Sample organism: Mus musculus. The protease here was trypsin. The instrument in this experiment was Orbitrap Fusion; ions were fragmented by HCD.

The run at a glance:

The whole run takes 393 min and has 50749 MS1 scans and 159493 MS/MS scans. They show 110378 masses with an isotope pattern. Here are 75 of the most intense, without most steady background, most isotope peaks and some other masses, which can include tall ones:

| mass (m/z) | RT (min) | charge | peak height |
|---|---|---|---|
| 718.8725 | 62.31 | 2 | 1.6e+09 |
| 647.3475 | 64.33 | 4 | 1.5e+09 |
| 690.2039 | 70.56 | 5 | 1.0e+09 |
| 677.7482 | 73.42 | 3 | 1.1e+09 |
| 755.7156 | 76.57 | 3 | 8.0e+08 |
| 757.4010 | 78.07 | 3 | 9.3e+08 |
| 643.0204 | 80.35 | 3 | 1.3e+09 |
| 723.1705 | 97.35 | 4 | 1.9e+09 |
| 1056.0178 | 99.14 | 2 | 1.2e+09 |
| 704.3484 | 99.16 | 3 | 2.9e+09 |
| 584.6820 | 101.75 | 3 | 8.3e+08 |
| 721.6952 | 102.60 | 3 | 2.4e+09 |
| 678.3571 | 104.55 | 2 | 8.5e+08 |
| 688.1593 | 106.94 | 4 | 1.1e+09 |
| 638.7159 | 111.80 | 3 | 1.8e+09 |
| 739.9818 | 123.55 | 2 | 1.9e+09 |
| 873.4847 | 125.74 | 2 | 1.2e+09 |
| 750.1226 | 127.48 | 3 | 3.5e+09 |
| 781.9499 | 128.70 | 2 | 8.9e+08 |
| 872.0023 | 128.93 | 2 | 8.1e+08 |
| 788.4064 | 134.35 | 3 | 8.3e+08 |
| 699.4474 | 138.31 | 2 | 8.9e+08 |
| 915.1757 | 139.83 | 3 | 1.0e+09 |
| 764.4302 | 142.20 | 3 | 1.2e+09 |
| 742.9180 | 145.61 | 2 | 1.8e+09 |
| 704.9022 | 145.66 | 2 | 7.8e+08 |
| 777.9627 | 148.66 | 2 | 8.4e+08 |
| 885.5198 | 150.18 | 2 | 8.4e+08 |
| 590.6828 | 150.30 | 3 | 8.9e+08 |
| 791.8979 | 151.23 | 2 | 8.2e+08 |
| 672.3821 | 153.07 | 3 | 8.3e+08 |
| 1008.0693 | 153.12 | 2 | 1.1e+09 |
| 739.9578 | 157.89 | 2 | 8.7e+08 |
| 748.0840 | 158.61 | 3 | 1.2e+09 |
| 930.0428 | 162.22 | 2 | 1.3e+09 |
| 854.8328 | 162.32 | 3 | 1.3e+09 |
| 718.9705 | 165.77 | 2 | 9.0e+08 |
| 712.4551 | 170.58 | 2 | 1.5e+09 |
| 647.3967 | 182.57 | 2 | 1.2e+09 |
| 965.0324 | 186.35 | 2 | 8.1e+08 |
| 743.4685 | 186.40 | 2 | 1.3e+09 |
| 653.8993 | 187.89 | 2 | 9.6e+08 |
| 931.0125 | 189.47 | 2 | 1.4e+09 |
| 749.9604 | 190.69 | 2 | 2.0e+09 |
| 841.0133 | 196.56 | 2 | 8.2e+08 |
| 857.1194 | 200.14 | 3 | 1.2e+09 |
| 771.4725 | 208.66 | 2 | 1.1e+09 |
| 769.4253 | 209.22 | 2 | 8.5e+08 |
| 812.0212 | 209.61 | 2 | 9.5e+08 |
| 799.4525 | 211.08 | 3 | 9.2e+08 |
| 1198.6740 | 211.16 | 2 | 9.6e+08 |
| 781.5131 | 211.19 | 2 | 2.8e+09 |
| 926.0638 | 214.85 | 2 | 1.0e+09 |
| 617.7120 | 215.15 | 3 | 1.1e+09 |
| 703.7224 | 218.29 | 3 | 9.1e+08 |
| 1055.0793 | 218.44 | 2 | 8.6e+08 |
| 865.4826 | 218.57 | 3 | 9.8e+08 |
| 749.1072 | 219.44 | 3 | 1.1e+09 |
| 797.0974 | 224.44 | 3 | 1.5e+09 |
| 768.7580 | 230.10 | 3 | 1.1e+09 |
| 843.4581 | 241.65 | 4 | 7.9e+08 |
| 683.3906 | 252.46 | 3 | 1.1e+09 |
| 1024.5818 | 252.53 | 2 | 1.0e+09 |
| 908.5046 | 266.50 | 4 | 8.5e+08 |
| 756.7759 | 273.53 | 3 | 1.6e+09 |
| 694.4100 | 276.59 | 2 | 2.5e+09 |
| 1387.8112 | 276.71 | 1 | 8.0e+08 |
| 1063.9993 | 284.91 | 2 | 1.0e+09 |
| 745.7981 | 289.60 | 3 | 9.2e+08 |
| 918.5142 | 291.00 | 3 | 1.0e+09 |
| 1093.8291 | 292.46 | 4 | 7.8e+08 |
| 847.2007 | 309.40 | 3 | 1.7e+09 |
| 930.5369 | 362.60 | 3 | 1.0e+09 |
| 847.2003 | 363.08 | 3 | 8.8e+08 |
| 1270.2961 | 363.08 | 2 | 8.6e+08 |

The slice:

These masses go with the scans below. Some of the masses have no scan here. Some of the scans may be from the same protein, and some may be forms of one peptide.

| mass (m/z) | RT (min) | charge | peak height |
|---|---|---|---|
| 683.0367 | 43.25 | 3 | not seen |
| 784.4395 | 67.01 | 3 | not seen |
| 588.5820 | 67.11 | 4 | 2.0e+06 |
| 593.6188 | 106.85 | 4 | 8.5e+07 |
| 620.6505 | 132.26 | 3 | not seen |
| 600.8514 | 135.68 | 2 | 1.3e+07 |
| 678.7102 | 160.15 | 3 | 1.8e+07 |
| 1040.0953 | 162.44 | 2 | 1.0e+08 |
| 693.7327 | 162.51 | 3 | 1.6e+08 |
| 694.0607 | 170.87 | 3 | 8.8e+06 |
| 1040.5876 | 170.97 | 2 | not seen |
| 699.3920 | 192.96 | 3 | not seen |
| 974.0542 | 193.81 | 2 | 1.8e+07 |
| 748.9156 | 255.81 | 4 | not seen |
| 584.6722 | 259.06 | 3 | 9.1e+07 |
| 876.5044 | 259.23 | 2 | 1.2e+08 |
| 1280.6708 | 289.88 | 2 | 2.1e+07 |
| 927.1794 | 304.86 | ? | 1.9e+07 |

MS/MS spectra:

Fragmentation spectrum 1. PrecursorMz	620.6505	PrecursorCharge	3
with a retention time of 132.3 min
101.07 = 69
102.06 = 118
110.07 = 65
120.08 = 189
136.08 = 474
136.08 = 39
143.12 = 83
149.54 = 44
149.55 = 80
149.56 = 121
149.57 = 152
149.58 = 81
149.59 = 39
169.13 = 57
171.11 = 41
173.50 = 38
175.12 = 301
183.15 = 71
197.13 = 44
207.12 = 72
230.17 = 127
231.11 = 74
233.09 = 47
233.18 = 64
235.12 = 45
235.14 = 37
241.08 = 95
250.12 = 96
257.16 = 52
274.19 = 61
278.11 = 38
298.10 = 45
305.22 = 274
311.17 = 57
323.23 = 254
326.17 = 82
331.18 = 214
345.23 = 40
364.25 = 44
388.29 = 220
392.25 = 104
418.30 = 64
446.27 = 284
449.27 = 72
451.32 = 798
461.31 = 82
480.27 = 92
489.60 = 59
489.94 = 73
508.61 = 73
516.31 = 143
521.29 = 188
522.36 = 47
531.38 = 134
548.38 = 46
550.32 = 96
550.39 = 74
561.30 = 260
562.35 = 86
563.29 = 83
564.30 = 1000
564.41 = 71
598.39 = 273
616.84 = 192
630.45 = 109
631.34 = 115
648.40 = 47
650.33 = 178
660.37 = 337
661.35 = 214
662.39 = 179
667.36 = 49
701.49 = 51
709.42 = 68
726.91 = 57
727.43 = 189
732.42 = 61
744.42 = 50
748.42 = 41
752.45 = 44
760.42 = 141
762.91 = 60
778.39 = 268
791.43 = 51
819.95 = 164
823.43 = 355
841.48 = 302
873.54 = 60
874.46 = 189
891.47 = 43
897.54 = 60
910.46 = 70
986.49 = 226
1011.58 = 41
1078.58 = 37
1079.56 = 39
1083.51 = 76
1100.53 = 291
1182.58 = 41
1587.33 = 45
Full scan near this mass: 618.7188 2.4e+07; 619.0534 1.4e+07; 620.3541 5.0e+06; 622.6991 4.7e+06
Proposed peptide: (tmtpro)-SGDPVNYYVDTAVR, probability 99%
Protein: Small ribosomal subunit protein uS3 (Rps3, P62908)
Matched peaks:
136.08 → imm(Y)
175.12 → y1
257.16 → y2-NH3
274.19 → y2
305.22 → cleaved tag
311.17 → internal-PVN
345.23 → y3
364.25 → a1
392.25 → b1
446.27 → y4
449.27 → b2
561.30 → y5
564.30 → b3
660.37 → y6
661.35 → b4
732.42 → a5
760.42 → b5
823.43 → y7
874.46 → b6
986.49 → y8
1083.51 → y9-NH3
1100.53 → y9
1182.58 → b8-H2O

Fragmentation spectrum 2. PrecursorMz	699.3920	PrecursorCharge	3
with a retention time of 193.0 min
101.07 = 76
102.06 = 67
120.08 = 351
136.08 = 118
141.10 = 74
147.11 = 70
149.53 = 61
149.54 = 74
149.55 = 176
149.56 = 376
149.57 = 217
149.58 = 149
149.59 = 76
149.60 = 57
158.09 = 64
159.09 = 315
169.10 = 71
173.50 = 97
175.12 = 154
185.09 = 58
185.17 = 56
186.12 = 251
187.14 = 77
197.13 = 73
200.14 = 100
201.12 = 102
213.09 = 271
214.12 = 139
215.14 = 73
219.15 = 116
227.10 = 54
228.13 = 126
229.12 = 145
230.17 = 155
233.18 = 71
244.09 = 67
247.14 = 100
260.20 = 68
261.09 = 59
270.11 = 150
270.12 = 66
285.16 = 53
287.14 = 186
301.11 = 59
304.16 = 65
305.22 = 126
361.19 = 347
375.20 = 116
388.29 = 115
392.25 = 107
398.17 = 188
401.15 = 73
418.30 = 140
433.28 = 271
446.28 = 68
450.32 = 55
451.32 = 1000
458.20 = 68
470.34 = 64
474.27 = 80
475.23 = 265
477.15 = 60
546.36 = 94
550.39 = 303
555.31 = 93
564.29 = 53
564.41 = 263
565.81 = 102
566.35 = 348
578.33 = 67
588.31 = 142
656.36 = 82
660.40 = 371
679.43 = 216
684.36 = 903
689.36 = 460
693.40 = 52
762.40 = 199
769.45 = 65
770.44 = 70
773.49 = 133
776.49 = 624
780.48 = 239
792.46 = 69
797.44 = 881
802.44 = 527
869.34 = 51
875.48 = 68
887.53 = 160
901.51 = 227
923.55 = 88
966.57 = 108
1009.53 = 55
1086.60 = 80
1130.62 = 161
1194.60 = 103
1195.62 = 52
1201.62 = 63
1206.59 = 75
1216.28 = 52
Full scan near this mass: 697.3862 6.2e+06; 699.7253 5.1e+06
Proposed peptide: (tmtpro)-QLNLNNEWTLDK(tmtpro), probability 99%
Protein: Volume-regulated anion channel subunit LRRC8A (Lrrc8a, Q80WG5)
Matched peaks:
101.07 → imm(Q)
102.06 → imm(E)
159.09 → imm(W)
305.22 → cleaved tag
433.28 → b1
451.32 → y1
546.36 → b2
566.35 → y2
660.40 → b3
679.43 → y3
693.40 → p-H2O³⁺
773.49 → b4
780.48 → y4
887.53 → b5
966.57 → y5
1130.62 → b7

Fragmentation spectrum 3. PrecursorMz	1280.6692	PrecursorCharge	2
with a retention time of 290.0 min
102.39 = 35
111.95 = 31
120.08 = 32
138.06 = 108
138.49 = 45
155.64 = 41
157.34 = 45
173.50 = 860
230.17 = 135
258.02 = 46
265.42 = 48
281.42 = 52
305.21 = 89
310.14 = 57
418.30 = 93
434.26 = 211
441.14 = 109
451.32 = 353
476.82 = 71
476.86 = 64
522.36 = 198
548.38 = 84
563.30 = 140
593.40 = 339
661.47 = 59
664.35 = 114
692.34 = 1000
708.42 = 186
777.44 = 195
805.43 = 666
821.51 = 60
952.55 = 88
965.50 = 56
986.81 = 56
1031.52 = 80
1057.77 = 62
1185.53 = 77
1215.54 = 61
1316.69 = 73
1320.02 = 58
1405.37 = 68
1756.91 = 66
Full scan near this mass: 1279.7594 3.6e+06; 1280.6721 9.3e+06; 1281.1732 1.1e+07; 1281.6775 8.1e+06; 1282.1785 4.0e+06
Proposed peptide: (tmtpro)-EEEIPETISFEMLDAAK(tmtpro), probability 99%
Protein: Protein FAM162A (Fam162a, Q9D6U8)
Matched peaks:
120.08 → imm(F)
305.21 → cleaved tag
434.26 → b1
451.32 → y1
522.36 → y2
563.30 → b2
593.40 → y3
664.35 → a3
692.34 → b3
708.42 → y4
777.44 → a4
805.43 → b4
821.51 → y5
952.55 → y6
1031.52 → b6

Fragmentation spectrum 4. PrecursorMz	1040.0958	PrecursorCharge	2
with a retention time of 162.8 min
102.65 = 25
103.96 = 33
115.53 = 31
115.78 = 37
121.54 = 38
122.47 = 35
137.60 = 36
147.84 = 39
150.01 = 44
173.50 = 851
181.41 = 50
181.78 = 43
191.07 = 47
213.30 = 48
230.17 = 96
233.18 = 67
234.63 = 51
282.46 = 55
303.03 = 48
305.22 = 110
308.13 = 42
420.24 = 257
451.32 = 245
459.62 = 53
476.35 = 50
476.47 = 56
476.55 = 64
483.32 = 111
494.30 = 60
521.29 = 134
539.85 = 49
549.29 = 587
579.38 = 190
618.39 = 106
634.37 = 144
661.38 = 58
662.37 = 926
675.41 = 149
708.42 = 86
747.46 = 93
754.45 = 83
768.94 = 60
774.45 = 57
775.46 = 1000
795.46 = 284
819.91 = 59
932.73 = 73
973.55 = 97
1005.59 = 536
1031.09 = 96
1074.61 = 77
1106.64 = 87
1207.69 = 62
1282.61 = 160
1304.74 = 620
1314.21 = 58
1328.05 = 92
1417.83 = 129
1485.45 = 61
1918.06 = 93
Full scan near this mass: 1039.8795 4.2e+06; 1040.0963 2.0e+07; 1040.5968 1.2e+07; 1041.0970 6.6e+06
Proposed peptide: (tmtpro)-DEILPTTPISEQK(tmtpro), probability 99%
Protein: Small ribosomal subunit protein uS3 (Rps3, P62908)
Matched peaks:
305.22 → cleaved tag
420.24 → b1
451.32 → y1
494.30 → y6-H2O²⁺
521.29 → a2
549.29 → b2
579.38 → y2
634.37 → a3
662.37 → b3
708.42 → y3
747.46 → a4
775.46 → b4
795.46 → y4
973.55 → b6
1005.59 → y6
1031.09 → p-H2O²⁺
1074.61 → b7
1106.64 → y7
1207.69 → y8
1304.74 → y9
1417.83 → y10

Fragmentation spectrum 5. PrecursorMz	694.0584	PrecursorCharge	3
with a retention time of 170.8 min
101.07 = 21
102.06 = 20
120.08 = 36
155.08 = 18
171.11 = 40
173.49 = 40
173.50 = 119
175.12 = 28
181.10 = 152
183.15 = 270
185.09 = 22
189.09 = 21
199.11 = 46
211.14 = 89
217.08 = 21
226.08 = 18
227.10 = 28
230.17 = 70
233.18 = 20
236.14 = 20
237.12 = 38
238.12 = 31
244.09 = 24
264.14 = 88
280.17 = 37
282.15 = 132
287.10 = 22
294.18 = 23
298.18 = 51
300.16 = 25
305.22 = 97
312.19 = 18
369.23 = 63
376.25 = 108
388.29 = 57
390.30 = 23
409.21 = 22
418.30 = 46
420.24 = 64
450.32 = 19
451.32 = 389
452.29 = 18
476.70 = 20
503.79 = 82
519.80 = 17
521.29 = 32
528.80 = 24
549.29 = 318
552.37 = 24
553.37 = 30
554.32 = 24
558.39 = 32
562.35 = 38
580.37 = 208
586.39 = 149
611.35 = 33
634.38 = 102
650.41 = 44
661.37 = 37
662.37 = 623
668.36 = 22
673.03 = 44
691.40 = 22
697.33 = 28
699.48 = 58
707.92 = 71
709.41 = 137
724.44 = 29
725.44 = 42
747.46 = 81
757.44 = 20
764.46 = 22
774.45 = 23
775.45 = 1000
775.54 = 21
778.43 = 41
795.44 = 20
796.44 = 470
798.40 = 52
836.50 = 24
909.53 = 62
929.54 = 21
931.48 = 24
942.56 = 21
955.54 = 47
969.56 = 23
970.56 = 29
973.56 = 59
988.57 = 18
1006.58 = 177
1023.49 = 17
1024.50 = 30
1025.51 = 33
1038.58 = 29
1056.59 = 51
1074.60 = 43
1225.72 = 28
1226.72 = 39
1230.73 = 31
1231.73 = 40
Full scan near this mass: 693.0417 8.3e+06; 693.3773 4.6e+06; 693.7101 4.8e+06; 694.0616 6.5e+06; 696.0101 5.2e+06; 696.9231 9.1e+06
Against scan 4, this peptide measures about 0.98 Da heavier. The peaks in common include scan 4's b1, b2, b3, b4, b6, b7 and y1. Moved by the same mass: scan 4's y2 to 580.37, y3 to 709.41, y4 to 796.44, y6 to 1006.58.
Proposed peptide: (tmtpro)-DEILPTTPISEQ(deam)K(tmtpro), probability 99%
Protein: Small ribosomal subunit protein uS3 (Rps3, P62908)
Matched peaks:
102.06 → imm(E)
171.11 → internal-PT-CO
181.10 → internal-PT-H2O
183.15 → internal-LP-CO
189.09 → internal-SE-CO
199.11 → internal-PT
211.14 → internal-LP
217.08 → internal-SE
280.17 → internal-PIS-H2O
282.15 → internal-PTT-H2O
294.18 → internal-LPT-H2O
298.18 → internal-PIS
300.16 → internal-PTT
305.22 → cleaved tag
312.19 → internal-LPT
420.24 → b1
451.32 → y1
503.79 → y6²⁺
521.29 → a2
549.29 → b2
554.32 → y7²⁺
562.35 → y2-H2O
580.37 → y2
634.38 → a3
662.37 → b3
691.40 → y3-H2O
709.41 → y3
747.46 → a4
757.44 → b4-H2O
775.45 → b4
778.43 → y4-H2O
796.44 → y4
909.53 → y5
955.54 → b6-H2O
973.56 → b6
988.57 → y6-H2O
1006.58 → y6
1056.59 → b7-H2O
1074.60 → b7

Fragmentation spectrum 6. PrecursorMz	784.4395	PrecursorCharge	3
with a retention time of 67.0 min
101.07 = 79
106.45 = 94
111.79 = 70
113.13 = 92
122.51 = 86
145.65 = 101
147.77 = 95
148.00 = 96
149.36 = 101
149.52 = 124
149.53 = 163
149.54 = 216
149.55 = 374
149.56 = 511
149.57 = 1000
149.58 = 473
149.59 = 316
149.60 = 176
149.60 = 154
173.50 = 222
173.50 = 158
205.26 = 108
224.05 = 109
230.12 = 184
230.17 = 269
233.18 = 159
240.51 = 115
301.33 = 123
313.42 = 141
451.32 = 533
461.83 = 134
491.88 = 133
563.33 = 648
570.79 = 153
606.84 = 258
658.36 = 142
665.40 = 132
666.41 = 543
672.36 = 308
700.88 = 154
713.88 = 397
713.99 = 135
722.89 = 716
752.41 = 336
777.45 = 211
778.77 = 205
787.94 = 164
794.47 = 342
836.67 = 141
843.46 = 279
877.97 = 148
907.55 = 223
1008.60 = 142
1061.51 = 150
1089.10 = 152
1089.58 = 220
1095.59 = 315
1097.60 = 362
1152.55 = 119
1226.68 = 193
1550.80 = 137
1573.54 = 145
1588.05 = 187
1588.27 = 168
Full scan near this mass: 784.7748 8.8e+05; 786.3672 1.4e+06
Proposed peptide: (tmtpro)-K(tmtpro)GTDDSMTLQSQK(tmtpro), probability 99%
Protein: Histone deacetylase complex subunit SAP18 (Sap18, O55128)
Matched peaks:
101.07 → imm(Q)
451.32 → y1
563.33 → b5²⁺
606.84 → b6²⁺
666.41 → y3
672.36 → b7²⁺
713.88 → b8-H2O²⁺
722.89 → b8²⁺
777.45 → y4-NH3
778.77 → p-NH3³⁺
794.47 → y4
843.46 → b10²⁺
877.97 → b11-H2O²⁺
907.55 → y5
1008.60 → y6
1226.68 → y8

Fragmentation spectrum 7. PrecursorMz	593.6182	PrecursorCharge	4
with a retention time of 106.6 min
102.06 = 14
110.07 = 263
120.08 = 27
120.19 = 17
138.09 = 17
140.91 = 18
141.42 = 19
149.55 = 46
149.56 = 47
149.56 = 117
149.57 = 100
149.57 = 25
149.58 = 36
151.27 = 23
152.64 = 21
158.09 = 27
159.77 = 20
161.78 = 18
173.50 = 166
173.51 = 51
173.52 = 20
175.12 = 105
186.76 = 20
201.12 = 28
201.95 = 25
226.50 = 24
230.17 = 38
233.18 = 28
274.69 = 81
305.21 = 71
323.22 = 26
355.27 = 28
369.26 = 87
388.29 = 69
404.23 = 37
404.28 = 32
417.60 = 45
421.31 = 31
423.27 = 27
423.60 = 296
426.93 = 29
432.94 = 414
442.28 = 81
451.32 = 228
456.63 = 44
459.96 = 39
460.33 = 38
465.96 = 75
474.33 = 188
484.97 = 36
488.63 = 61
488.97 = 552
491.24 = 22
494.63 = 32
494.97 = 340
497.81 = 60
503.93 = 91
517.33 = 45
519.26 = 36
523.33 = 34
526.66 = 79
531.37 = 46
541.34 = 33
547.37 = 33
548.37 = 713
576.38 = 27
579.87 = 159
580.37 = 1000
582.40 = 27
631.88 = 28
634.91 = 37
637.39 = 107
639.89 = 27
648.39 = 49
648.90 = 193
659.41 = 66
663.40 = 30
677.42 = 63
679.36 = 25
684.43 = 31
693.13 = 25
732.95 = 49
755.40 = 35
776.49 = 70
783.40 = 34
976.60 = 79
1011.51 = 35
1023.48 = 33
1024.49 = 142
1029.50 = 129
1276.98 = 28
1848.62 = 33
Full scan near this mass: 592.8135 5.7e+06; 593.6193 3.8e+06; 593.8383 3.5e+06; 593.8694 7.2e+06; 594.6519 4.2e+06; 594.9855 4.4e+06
Proposed peptide: (tmtpro)-K(tmtpro)PLPDHVSIVEPK(tmtpro), probability 99%
Protein: Small ribosomal subunit protein uS3 (Rps3, P62908)
Matched peaks:
102.06 → imm(E)
110.07 → imm(H)
201.12 → internal-SI
274.69 → y2²⁺
305.21 → cleaved tag
369.26 → b1²⁺
432.94 → b6³⁺
451.32 → y1
465.96 → b7³⁺
474.33 → b3²⁺
494.97 → b8³⁺
548.37 → y2
580.37 → b5²⁺
639.89 → b6-H2O²⁺
648.90 → b6²⁺
659.41 → y3-H2O
677.42 → y3
732.95 → b8-H2O²⁺
776.49 → y4
976.60 → y6

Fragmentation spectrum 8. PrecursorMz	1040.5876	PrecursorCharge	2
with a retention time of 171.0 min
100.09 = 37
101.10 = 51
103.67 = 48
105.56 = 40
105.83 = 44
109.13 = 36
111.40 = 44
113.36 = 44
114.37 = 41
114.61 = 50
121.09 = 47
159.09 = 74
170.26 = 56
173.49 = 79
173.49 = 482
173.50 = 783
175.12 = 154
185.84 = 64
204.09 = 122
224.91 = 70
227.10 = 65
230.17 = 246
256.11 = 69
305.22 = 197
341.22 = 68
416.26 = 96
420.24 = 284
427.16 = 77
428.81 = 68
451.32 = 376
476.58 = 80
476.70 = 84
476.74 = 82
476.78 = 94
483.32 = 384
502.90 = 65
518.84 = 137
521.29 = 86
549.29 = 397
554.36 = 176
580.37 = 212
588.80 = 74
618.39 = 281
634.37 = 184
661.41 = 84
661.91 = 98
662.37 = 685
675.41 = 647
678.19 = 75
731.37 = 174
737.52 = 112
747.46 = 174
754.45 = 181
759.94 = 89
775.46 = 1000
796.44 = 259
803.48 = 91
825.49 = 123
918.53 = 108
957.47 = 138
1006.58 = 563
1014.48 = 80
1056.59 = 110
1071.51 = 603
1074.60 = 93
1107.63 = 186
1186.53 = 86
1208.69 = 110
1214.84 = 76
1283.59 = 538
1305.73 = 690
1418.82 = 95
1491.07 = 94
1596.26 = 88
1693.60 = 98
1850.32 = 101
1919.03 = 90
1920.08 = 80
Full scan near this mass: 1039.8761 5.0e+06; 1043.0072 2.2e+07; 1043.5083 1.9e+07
Same neutral mass as scan 5, in a different charge state and at about the same time. The peaks in common include that scan's b2, b3, b4, b7, y1, y2, y4 and y6.
Proposed peptide: (tmtpro)-DEILPTTPISEQ(deam)K(tmtpro), probability 99%
Protein: Small ribosomal subunit protein uS3 (Rps3, P62908)
Matched peaks:
305.22 → cleaved tag
420.24 → b1
451.32 → y1
521.29 → a2
549.29 → b2
580.37 → y2
634.37 → a3
662.37 → b3
747.46 → a4
775.46 → b4
796.44 → y4
1006.58 → y6
1056.59 → b7-H2O
1074.60 → b7
1107.63 → y7
1305.73 → y9
1418.82 → y10

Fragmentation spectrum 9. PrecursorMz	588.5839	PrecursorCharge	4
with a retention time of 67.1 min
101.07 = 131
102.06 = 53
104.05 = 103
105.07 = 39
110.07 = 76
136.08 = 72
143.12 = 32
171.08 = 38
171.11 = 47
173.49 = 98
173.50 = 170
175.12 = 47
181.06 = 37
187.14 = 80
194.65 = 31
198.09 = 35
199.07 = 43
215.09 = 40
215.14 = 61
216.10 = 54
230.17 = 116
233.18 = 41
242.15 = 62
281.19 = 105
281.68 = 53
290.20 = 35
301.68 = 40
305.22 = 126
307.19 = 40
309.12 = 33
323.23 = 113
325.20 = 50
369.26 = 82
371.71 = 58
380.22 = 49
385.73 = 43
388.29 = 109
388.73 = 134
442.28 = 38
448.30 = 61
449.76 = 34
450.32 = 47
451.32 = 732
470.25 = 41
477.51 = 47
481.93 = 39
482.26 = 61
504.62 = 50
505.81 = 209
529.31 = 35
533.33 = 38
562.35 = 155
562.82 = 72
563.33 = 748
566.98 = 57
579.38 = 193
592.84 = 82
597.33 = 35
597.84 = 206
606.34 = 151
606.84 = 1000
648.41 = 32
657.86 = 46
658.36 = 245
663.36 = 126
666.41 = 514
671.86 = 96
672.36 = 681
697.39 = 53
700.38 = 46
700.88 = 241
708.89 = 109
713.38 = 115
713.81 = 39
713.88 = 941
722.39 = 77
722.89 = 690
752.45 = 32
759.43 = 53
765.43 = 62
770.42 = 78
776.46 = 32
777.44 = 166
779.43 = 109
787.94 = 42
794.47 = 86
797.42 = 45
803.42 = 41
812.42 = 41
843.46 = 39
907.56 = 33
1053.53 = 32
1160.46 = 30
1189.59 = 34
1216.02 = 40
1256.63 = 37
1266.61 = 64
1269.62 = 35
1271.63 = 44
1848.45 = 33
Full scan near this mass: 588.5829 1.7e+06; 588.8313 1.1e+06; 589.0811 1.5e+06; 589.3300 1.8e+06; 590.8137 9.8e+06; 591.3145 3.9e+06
The same neutral mass as scan 6, at another charge and at about the same time. Shared peaks include that scan's b6²⁺, b7²⁺, b8²⁺, b10²⁺, y1, y3, y4 and y5.
Proposed peptide: (tmtpro)-K(tmtpro)GTDDSMTLQSQK(tmtpro), probability 99%
Protein: Histone deacetylase complex subunit SAP18 (Sap18, O55128)
Matched peaks:
101.07 → imm(Q)
104.05 → imm(M)
187.14 → internal-TL-CO
198.09 → internal-QS-H2O
215.14 → internal-TL
216.10 → internal-QS
242.15 → internal-LQ
281.68 → y2-NH3²⁺
290.20 → y2²⁺
305.22 → cleaved tag
325.20 → y3-NH3²⁺
369.26 → b1²⁺
388.73 → y4-H2O²⁺
448.30 → b3²⁺
451.32 → y1
505.81 → b4²⁺
562.35 → y2-NH3
563.33 → b5²⁺
579.38 → y2
597.84 → b6-H2O²⁺
606.84 → b6²⁺
663.36 → b7-H2O²⁺
666.41 → y3
672.36 → b7²⁺
713.88 → b8-H2O²⁺
722.89 → b8²⁺
770.42 → b9-H2O²⁺
776.46 → y4-H2O
777.44 → y4-NH3
779.43 → b9²⁺
794.47 → y4
843.46 → b10²⁺
907.56 → y5

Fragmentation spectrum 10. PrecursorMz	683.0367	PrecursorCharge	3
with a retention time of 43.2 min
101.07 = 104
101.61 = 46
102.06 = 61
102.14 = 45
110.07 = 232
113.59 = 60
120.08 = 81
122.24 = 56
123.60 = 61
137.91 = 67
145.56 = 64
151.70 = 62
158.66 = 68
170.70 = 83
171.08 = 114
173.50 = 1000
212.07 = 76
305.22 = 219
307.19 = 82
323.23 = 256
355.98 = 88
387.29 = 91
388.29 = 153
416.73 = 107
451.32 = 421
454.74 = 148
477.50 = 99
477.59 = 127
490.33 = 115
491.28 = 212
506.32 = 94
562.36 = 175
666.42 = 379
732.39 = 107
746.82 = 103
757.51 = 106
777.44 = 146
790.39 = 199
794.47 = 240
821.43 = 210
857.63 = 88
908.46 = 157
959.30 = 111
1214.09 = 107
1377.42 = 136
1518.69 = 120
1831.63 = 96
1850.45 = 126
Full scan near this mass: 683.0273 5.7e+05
Compared with scan 6, this peptide measures about 304.21 Da lighter. The peaks in common include scan 6's y1, y3 and y4. Moved by the same mass, divided by the ion's charge: that scan's b6²⁺ to 454.74.
Proposed peptide: K(tmtpro)GTDDSMTLQSQK(tmtpro), probability 75%; else (tmtpro)-KGTDDSMTLQSQK(tmtpro), probability 20%
Protein: Histone deacetylase complex subunit SAP18 (Sap18, O55128)
Matched peaks (best match):
101.07 → imm(Q)
305.22 → cleaved tag
451.32 → y1
454.74 → b6²⁺
490.33 → b2
562.36 → y2-NH3
666.42 → y3
777.44 → y4-NH3
790.39 → b12-NH3²⁺
794.47 → y4
821.43 → b5
908.46 → b6

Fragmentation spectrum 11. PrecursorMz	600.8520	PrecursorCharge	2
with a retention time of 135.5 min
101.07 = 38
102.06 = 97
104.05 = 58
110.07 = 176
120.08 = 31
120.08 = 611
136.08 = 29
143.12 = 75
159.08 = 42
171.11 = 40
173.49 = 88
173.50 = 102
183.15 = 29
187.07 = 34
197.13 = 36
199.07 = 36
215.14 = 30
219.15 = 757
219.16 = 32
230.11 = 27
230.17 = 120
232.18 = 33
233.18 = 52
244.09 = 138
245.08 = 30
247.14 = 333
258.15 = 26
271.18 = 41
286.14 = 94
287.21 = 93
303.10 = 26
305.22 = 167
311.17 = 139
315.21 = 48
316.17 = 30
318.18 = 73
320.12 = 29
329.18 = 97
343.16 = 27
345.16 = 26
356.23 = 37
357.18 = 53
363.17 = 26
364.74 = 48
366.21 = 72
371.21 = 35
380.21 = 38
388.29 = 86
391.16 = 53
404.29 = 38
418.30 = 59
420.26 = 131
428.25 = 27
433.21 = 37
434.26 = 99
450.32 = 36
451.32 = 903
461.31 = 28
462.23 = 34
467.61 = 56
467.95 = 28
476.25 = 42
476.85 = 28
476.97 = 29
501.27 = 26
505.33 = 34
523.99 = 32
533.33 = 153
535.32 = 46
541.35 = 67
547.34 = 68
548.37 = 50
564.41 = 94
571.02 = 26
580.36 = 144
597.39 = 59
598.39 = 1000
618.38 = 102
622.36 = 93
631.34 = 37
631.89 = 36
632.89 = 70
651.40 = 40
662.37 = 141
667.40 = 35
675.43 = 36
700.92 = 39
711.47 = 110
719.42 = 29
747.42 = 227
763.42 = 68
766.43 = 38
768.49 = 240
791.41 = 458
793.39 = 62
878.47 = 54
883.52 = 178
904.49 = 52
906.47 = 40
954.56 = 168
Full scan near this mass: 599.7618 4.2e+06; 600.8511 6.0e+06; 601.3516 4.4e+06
Proposed peptide: FVADGIFK(tmtpro), probability 99%
Protein: Small ribosomal subunit protein uS3 (Rps3, P62908)
Matched peaks:
120.08 → imm(F)
143.12 → internal-VA-CO
159.08 → internal-AD-CO
171.11 → internal-VA
187.07 → internal-AD
219.15 → a2
244.09 → internal-ADG
247.14 → b2
286.14 → internal-VAD
305.22 → cleaved tag
318.18 → b3
343.16 → internal-VADG
357.18 → internal-ADGI
433.21 → b4
451.32 → y1
598.39 → y2
711.47 → y3
768.49 → y4
883.52 → y5
954.56 → y6

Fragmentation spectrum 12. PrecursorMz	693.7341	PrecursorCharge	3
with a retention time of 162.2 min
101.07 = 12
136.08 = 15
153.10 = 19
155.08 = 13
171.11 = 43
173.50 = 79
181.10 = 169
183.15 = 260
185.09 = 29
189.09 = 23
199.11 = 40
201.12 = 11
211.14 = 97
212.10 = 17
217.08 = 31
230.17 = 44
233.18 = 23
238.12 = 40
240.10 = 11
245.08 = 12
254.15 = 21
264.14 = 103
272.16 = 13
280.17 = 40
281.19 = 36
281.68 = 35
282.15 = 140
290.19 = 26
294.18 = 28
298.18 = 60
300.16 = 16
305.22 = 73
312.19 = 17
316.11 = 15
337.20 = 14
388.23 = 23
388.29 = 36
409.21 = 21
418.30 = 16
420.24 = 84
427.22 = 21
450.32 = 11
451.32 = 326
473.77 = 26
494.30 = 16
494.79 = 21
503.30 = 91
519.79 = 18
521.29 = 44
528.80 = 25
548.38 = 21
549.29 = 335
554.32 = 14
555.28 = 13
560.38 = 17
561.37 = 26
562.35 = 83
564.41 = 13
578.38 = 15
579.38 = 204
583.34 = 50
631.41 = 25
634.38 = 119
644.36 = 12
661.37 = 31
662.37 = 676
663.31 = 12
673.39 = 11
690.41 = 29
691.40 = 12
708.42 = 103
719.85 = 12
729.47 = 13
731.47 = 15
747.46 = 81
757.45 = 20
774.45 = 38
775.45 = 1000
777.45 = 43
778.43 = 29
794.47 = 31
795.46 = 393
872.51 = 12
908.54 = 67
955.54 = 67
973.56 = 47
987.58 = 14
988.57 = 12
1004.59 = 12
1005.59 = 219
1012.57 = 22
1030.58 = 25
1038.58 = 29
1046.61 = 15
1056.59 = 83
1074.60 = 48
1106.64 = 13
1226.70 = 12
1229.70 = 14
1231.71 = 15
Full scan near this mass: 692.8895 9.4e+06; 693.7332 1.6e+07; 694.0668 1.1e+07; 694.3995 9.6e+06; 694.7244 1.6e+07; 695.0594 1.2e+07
Same neutral mass as scan 4, at another charge. The peaks in common include that scan's b6, b7, y1, y2, y3, y4, y6 and y7.
Proposed peptide: (tmtpro)-DEILPTTPISEQK(tmtpro), probability 99%
Protein: Small ribosomal subunit protein uS3 (Rps3, P62908)
Matched peaks:
101.07 → imm(Q)
171.11 → internal-PT-CO
181.10 → internal-PT-H2O
183.15 → internal-LP-CO
189.09 → internal-SE-CO
199.11 → internal-PT
201.12 → internal-IS
211.14 → internal-LP
217.08 → internal-SE
280.17 → internal-PIS-H2O
281.68 → y2-NH3²⁺
282.15 → internal-PTT-H2O
290.19 → y2²⁺
294.18 → internal-LPT-H2O
298.18 → internal-PIS
300.16 → internal-PTT
305.22 → cleaved tag
312.19 → internal-LPT
420.24 → b1
427.22 → internal-PISE
451.32 → y1
494.30 → y6-H2O²⁺
494.79 → y6-NH3²⁺
503.30 → y6²⁺
521.29 → a2
549.29 → b2
555.28 → internal-PISEQ
561.37 → y2-H2O
562.35 → y2-NH3
579.38 → y2
634.38 → a3
644.36 → b3-H2O
662.37 → b3
690.41 → y3-H2O
708.42 → y3
747.46 → a4
757.45 → b4-H2O
775.45 → b4
777.45 → y4-H2O
778.43 → y4-NH3
795.46 → y4
872.51 → b5
908.54 → y5
955.54 → b6-H2O
973.56 → b6
987.58 → y6-H2O
988.57 → y6-NH3
1005.59 → y6
1046.61 → a7
1056.59 → b7-H2O
1074.60 → b7
1106.64 → y7

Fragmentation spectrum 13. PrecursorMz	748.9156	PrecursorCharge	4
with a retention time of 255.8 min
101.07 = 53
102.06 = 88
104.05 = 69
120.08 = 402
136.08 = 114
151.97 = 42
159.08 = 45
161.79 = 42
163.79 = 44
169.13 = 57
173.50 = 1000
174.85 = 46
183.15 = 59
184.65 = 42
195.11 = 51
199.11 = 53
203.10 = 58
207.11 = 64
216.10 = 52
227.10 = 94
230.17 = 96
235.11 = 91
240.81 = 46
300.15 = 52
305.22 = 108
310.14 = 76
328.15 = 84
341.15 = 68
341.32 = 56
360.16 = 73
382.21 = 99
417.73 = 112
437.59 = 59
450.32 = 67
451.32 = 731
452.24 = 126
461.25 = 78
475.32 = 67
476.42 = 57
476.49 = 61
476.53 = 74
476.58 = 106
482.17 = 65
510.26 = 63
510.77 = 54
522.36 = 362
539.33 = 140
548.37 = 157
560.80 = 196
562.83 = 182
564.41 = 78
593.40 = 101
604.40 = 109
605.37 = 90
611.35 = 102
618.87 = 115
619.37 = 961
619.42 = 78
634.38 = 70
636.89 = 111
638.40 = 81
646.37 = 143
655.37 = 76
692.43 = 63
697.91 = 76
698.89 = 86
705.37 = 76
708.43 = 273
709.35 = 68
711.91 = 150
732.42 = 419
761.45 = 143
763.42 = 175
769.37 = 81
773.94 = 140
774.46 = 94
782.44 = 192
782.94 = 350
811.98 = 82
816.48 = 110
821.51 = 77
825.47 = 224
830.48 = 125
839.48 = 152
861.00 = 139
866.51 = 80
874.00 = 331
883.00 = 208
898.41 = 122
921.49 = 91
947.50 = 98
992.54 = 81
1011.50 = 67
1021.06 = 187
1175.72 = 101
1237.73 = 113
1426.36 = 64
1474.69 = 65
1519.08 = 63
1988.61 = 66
Compared with scan 3, this peptide measures about 432.31 Da heavier. Shared peaks include that scan's y1, y2, y3, y4 and y5. Moved by the same mass: scan 3's b4 to 1237.73 (b5 here).
Proposed peptide: (tmtpro)-K(tmtpro)EEEIPETISFEMLDAAK(tmtpro), probability 99%
Protein: Protein FAM162A (Fam162a, Q9D6U8)
Matched peaks:
102.06 → imm(E)
104.05 → imm(M)
120.08 → imm(F)
300.15 → internal-LDA
305.22 → cleaved tag
310.14 → internal-PET-H2O
328.15 → internal-PET
360.16 → internal-MLD
451.32 → y1
522.36 → y2
562.83 → b4²⁺
593.40 → y3
619.37 → b5²⁺
708.43 → y4
732.42 → b7²⁺
773.94 → b8-H2O²⁺
782.94 → b8²⁺
821.51 → y5
830.48 → b9-H2O²⁺
839.48 → b9²⁺
874.00 → b10-H2O²⁺
883.00 → b10²⁺
1021.06 → b12²⁺
1237.73 → b5

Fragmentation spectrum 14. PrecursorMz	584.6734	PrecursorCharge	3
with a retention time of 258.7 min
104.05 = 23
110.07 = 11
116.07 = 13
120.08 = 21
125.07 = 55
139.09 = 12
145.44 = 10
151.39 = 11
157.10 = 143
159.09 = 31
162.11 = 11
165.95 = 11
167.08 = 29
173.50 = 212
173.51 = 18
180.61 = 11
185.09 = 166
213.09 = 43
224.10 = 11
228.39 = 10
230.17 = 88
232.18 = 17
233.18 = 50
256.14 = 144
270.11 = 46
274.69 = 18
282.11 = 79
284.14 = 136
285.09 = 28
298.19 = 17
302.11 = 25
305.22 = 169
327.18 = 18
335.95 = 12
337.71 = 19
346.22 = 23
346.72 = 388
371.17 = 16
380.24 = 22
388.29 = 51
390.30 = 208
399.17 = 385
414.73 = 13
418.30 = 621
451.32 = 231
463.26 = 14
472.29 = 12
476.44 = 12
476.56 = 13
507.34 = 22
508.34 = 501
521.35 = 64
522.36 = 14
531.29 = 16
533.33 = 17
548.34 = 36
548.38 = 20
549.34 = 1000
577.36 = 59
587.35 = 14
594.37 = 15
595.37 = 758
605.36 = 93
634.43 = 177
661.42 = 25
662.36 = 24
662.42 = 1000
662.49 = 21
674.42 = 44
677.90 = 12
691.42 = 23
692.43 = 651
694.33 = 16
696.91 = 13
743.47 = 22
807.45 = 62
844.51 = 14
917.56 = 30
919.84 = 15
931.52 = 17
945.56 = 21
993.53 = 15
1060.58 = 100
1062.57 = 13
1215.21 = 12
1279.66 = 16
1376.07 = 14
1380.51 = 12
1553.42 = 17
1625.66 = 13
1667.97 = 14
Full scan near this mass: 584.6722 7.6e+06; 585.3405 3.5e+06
Proposed peptide: (tmtpro)-IMLPWDPSGK(tmtpro), probability 99%
Protein: Small ribosomal subunit protein uS3 (Rps3, P62908)
Matched peaks:
104.05 → imm(M)
157.10 → internal-PS-CO
159.09 → imm(W)
167.08 → internal-PS-H2O
185.09 → internal-PS
213.09 → internal-DP
256.14 → internal-PW-CO
284.14 → internal-PW
298.19 → y3²⁺
302.11 → internal-WD
305.22 → cleaved tag
337.71 → y4-H2O²⁺
346.72 → y4²⁺
390.30 → a1
399.17 → internal-PWD
418.30 → b1
451.32 → y1
508.34 → y2
521.35 → a2
549.34 → b2
577.36 → y3-H2O
595.37 → y3
634.43 → a3
662.42 → b3
674.42 → y4-H2O
692.43 → y4
807.45 → y5
917.56 → a5
945.56 → b5
993.53 → y6
1060.58 → b6

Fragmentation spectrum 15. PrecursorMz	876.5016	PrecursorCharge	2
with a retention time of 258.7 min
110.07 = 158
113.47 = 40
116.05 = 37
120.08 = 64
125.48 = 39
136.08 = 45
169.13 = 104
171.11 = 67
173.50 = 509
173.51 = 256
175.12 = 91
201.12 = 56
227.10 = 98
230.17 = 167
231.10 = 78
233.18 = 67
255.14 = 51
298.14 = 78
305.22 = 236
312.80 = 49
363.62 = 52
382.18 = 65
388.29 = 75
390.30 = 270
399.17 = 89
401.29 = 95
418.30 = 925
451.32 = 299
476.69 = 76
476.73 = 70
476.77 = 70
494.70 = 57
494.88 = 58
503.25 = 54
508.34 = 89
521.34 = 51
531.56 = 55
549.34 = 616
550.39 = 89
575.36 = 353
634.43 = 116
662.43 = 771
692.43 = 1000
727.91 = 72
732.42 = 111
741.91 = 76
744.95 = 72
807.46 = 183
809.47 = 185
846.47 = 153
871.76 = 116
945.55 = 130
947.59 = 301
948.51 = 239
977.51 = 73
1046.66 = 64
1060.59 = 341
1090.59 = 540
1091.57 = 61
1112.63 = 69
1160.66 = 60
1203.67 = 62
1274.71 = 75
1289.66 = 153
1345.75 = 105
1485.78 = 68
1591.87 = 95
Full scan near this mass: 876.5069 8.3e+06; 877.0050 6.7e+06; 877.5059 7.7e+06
The same neutral mass as scan 14, at another charge and at about the same time. Recurring here: that scan's b1, b2, b3, b6, y1, y2, y4 and y5.
Proposed peptide: (tmtpro)-IMLPWDPSGK(tmtpro), probability 99%
Protein: Small ribosomal subunit protein uS3 (Rps3, P62908)
Matched peaks:
305.22 → cleaved tag
390.30 → a1
399.17 → internal-PWD
418.30 → b1
451.32 → y1
508.34 → y2
521.34 → a2
549.34 → b2
634.43 → a3
662.43 → b3
692.43 → y4
807.46 → y5
1060.59 → b6
1090.59 → y7
1203.67 → y8

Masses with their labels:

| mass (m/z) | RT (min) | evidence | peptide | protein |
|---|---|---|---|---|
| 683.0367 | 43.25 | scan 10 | K(tmtpro)GTDDSMTLQSQK(tmtpro) (site uncertain) | Sap18 |
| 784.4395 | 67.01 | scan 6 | (tmtpro)-K(tmtpro)GTDDSMTLQSQK(tmtpro) | Sap18 |
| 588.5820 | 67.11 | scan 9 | (tmtpro)-K(tmtpro)GTDDSMTLQSQK(tmtpro) | Sap18 |
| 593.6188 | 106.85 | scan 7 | (tmtpro)-K(tmtpro)PLPDHVSIVEPK(tmtpro) | Rps3 |
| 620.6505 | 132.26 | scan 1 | (tmtpro)-SGDPVNYYVDTAVR | Rps3 |
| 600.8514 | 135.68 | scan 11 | FVADGIFK(tmtpro) | Rps3 |
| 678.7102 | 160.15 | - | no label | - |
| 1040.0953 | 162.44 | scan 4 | (tmtpro)-DEILPTTPISEQK(tmtpro) | Rps3 |
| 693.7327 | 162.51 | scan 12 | (tmtpro)-DEILPTTPISEQK(tmtpro) | Rps3 |
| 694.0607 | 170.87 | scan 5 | (tmtpro)-DEILPTTPISEQ(deam)K(tmtpro) | Rps3 |
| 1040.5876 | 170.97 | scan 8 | (tmtpro)-DEILPTTPISEQ(deam)K(tmtpro) | Rps3 |
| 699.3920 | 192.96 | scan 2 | (tmtpro)-QLNLNNEWTLDK(tmtpro) | Lrrc8a |
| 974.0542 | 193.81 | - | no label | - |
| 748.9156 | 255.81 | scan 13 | (tmtpro)-K(tmtpro)EEEIPETISFEMLDAAK(tmtpro) | Fam162a |
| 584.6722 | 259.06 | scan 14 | (tmtpro)-IMLPWDPSGK(tmtpro) | Rps3 |
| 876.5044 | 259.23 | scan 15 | (tmtpro)-IMLPWDPSGK(tmtpro) | Rps3 |
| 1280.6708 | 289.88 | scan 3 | (tmtpro)-EEEIPETISFEMLDAAK(tmtpro) | Fam162a |
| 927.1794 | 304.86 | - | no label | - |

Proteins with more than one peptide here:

- Scans 1, 4, 5, 7, 8, 11, 12, 14 and 15: 5 peptides of Small ribosomal subunit protein uS3 (Rps3, P62908). These scans cover residues 11-18, 160-173, 188-197 and 202-227 of its 243 residues.
- Scans 3 and 13: 2 peptides of Protein FAM162A (Fam162a, Q9D6U8). These scans cover residues 80-97 of its 155 residues.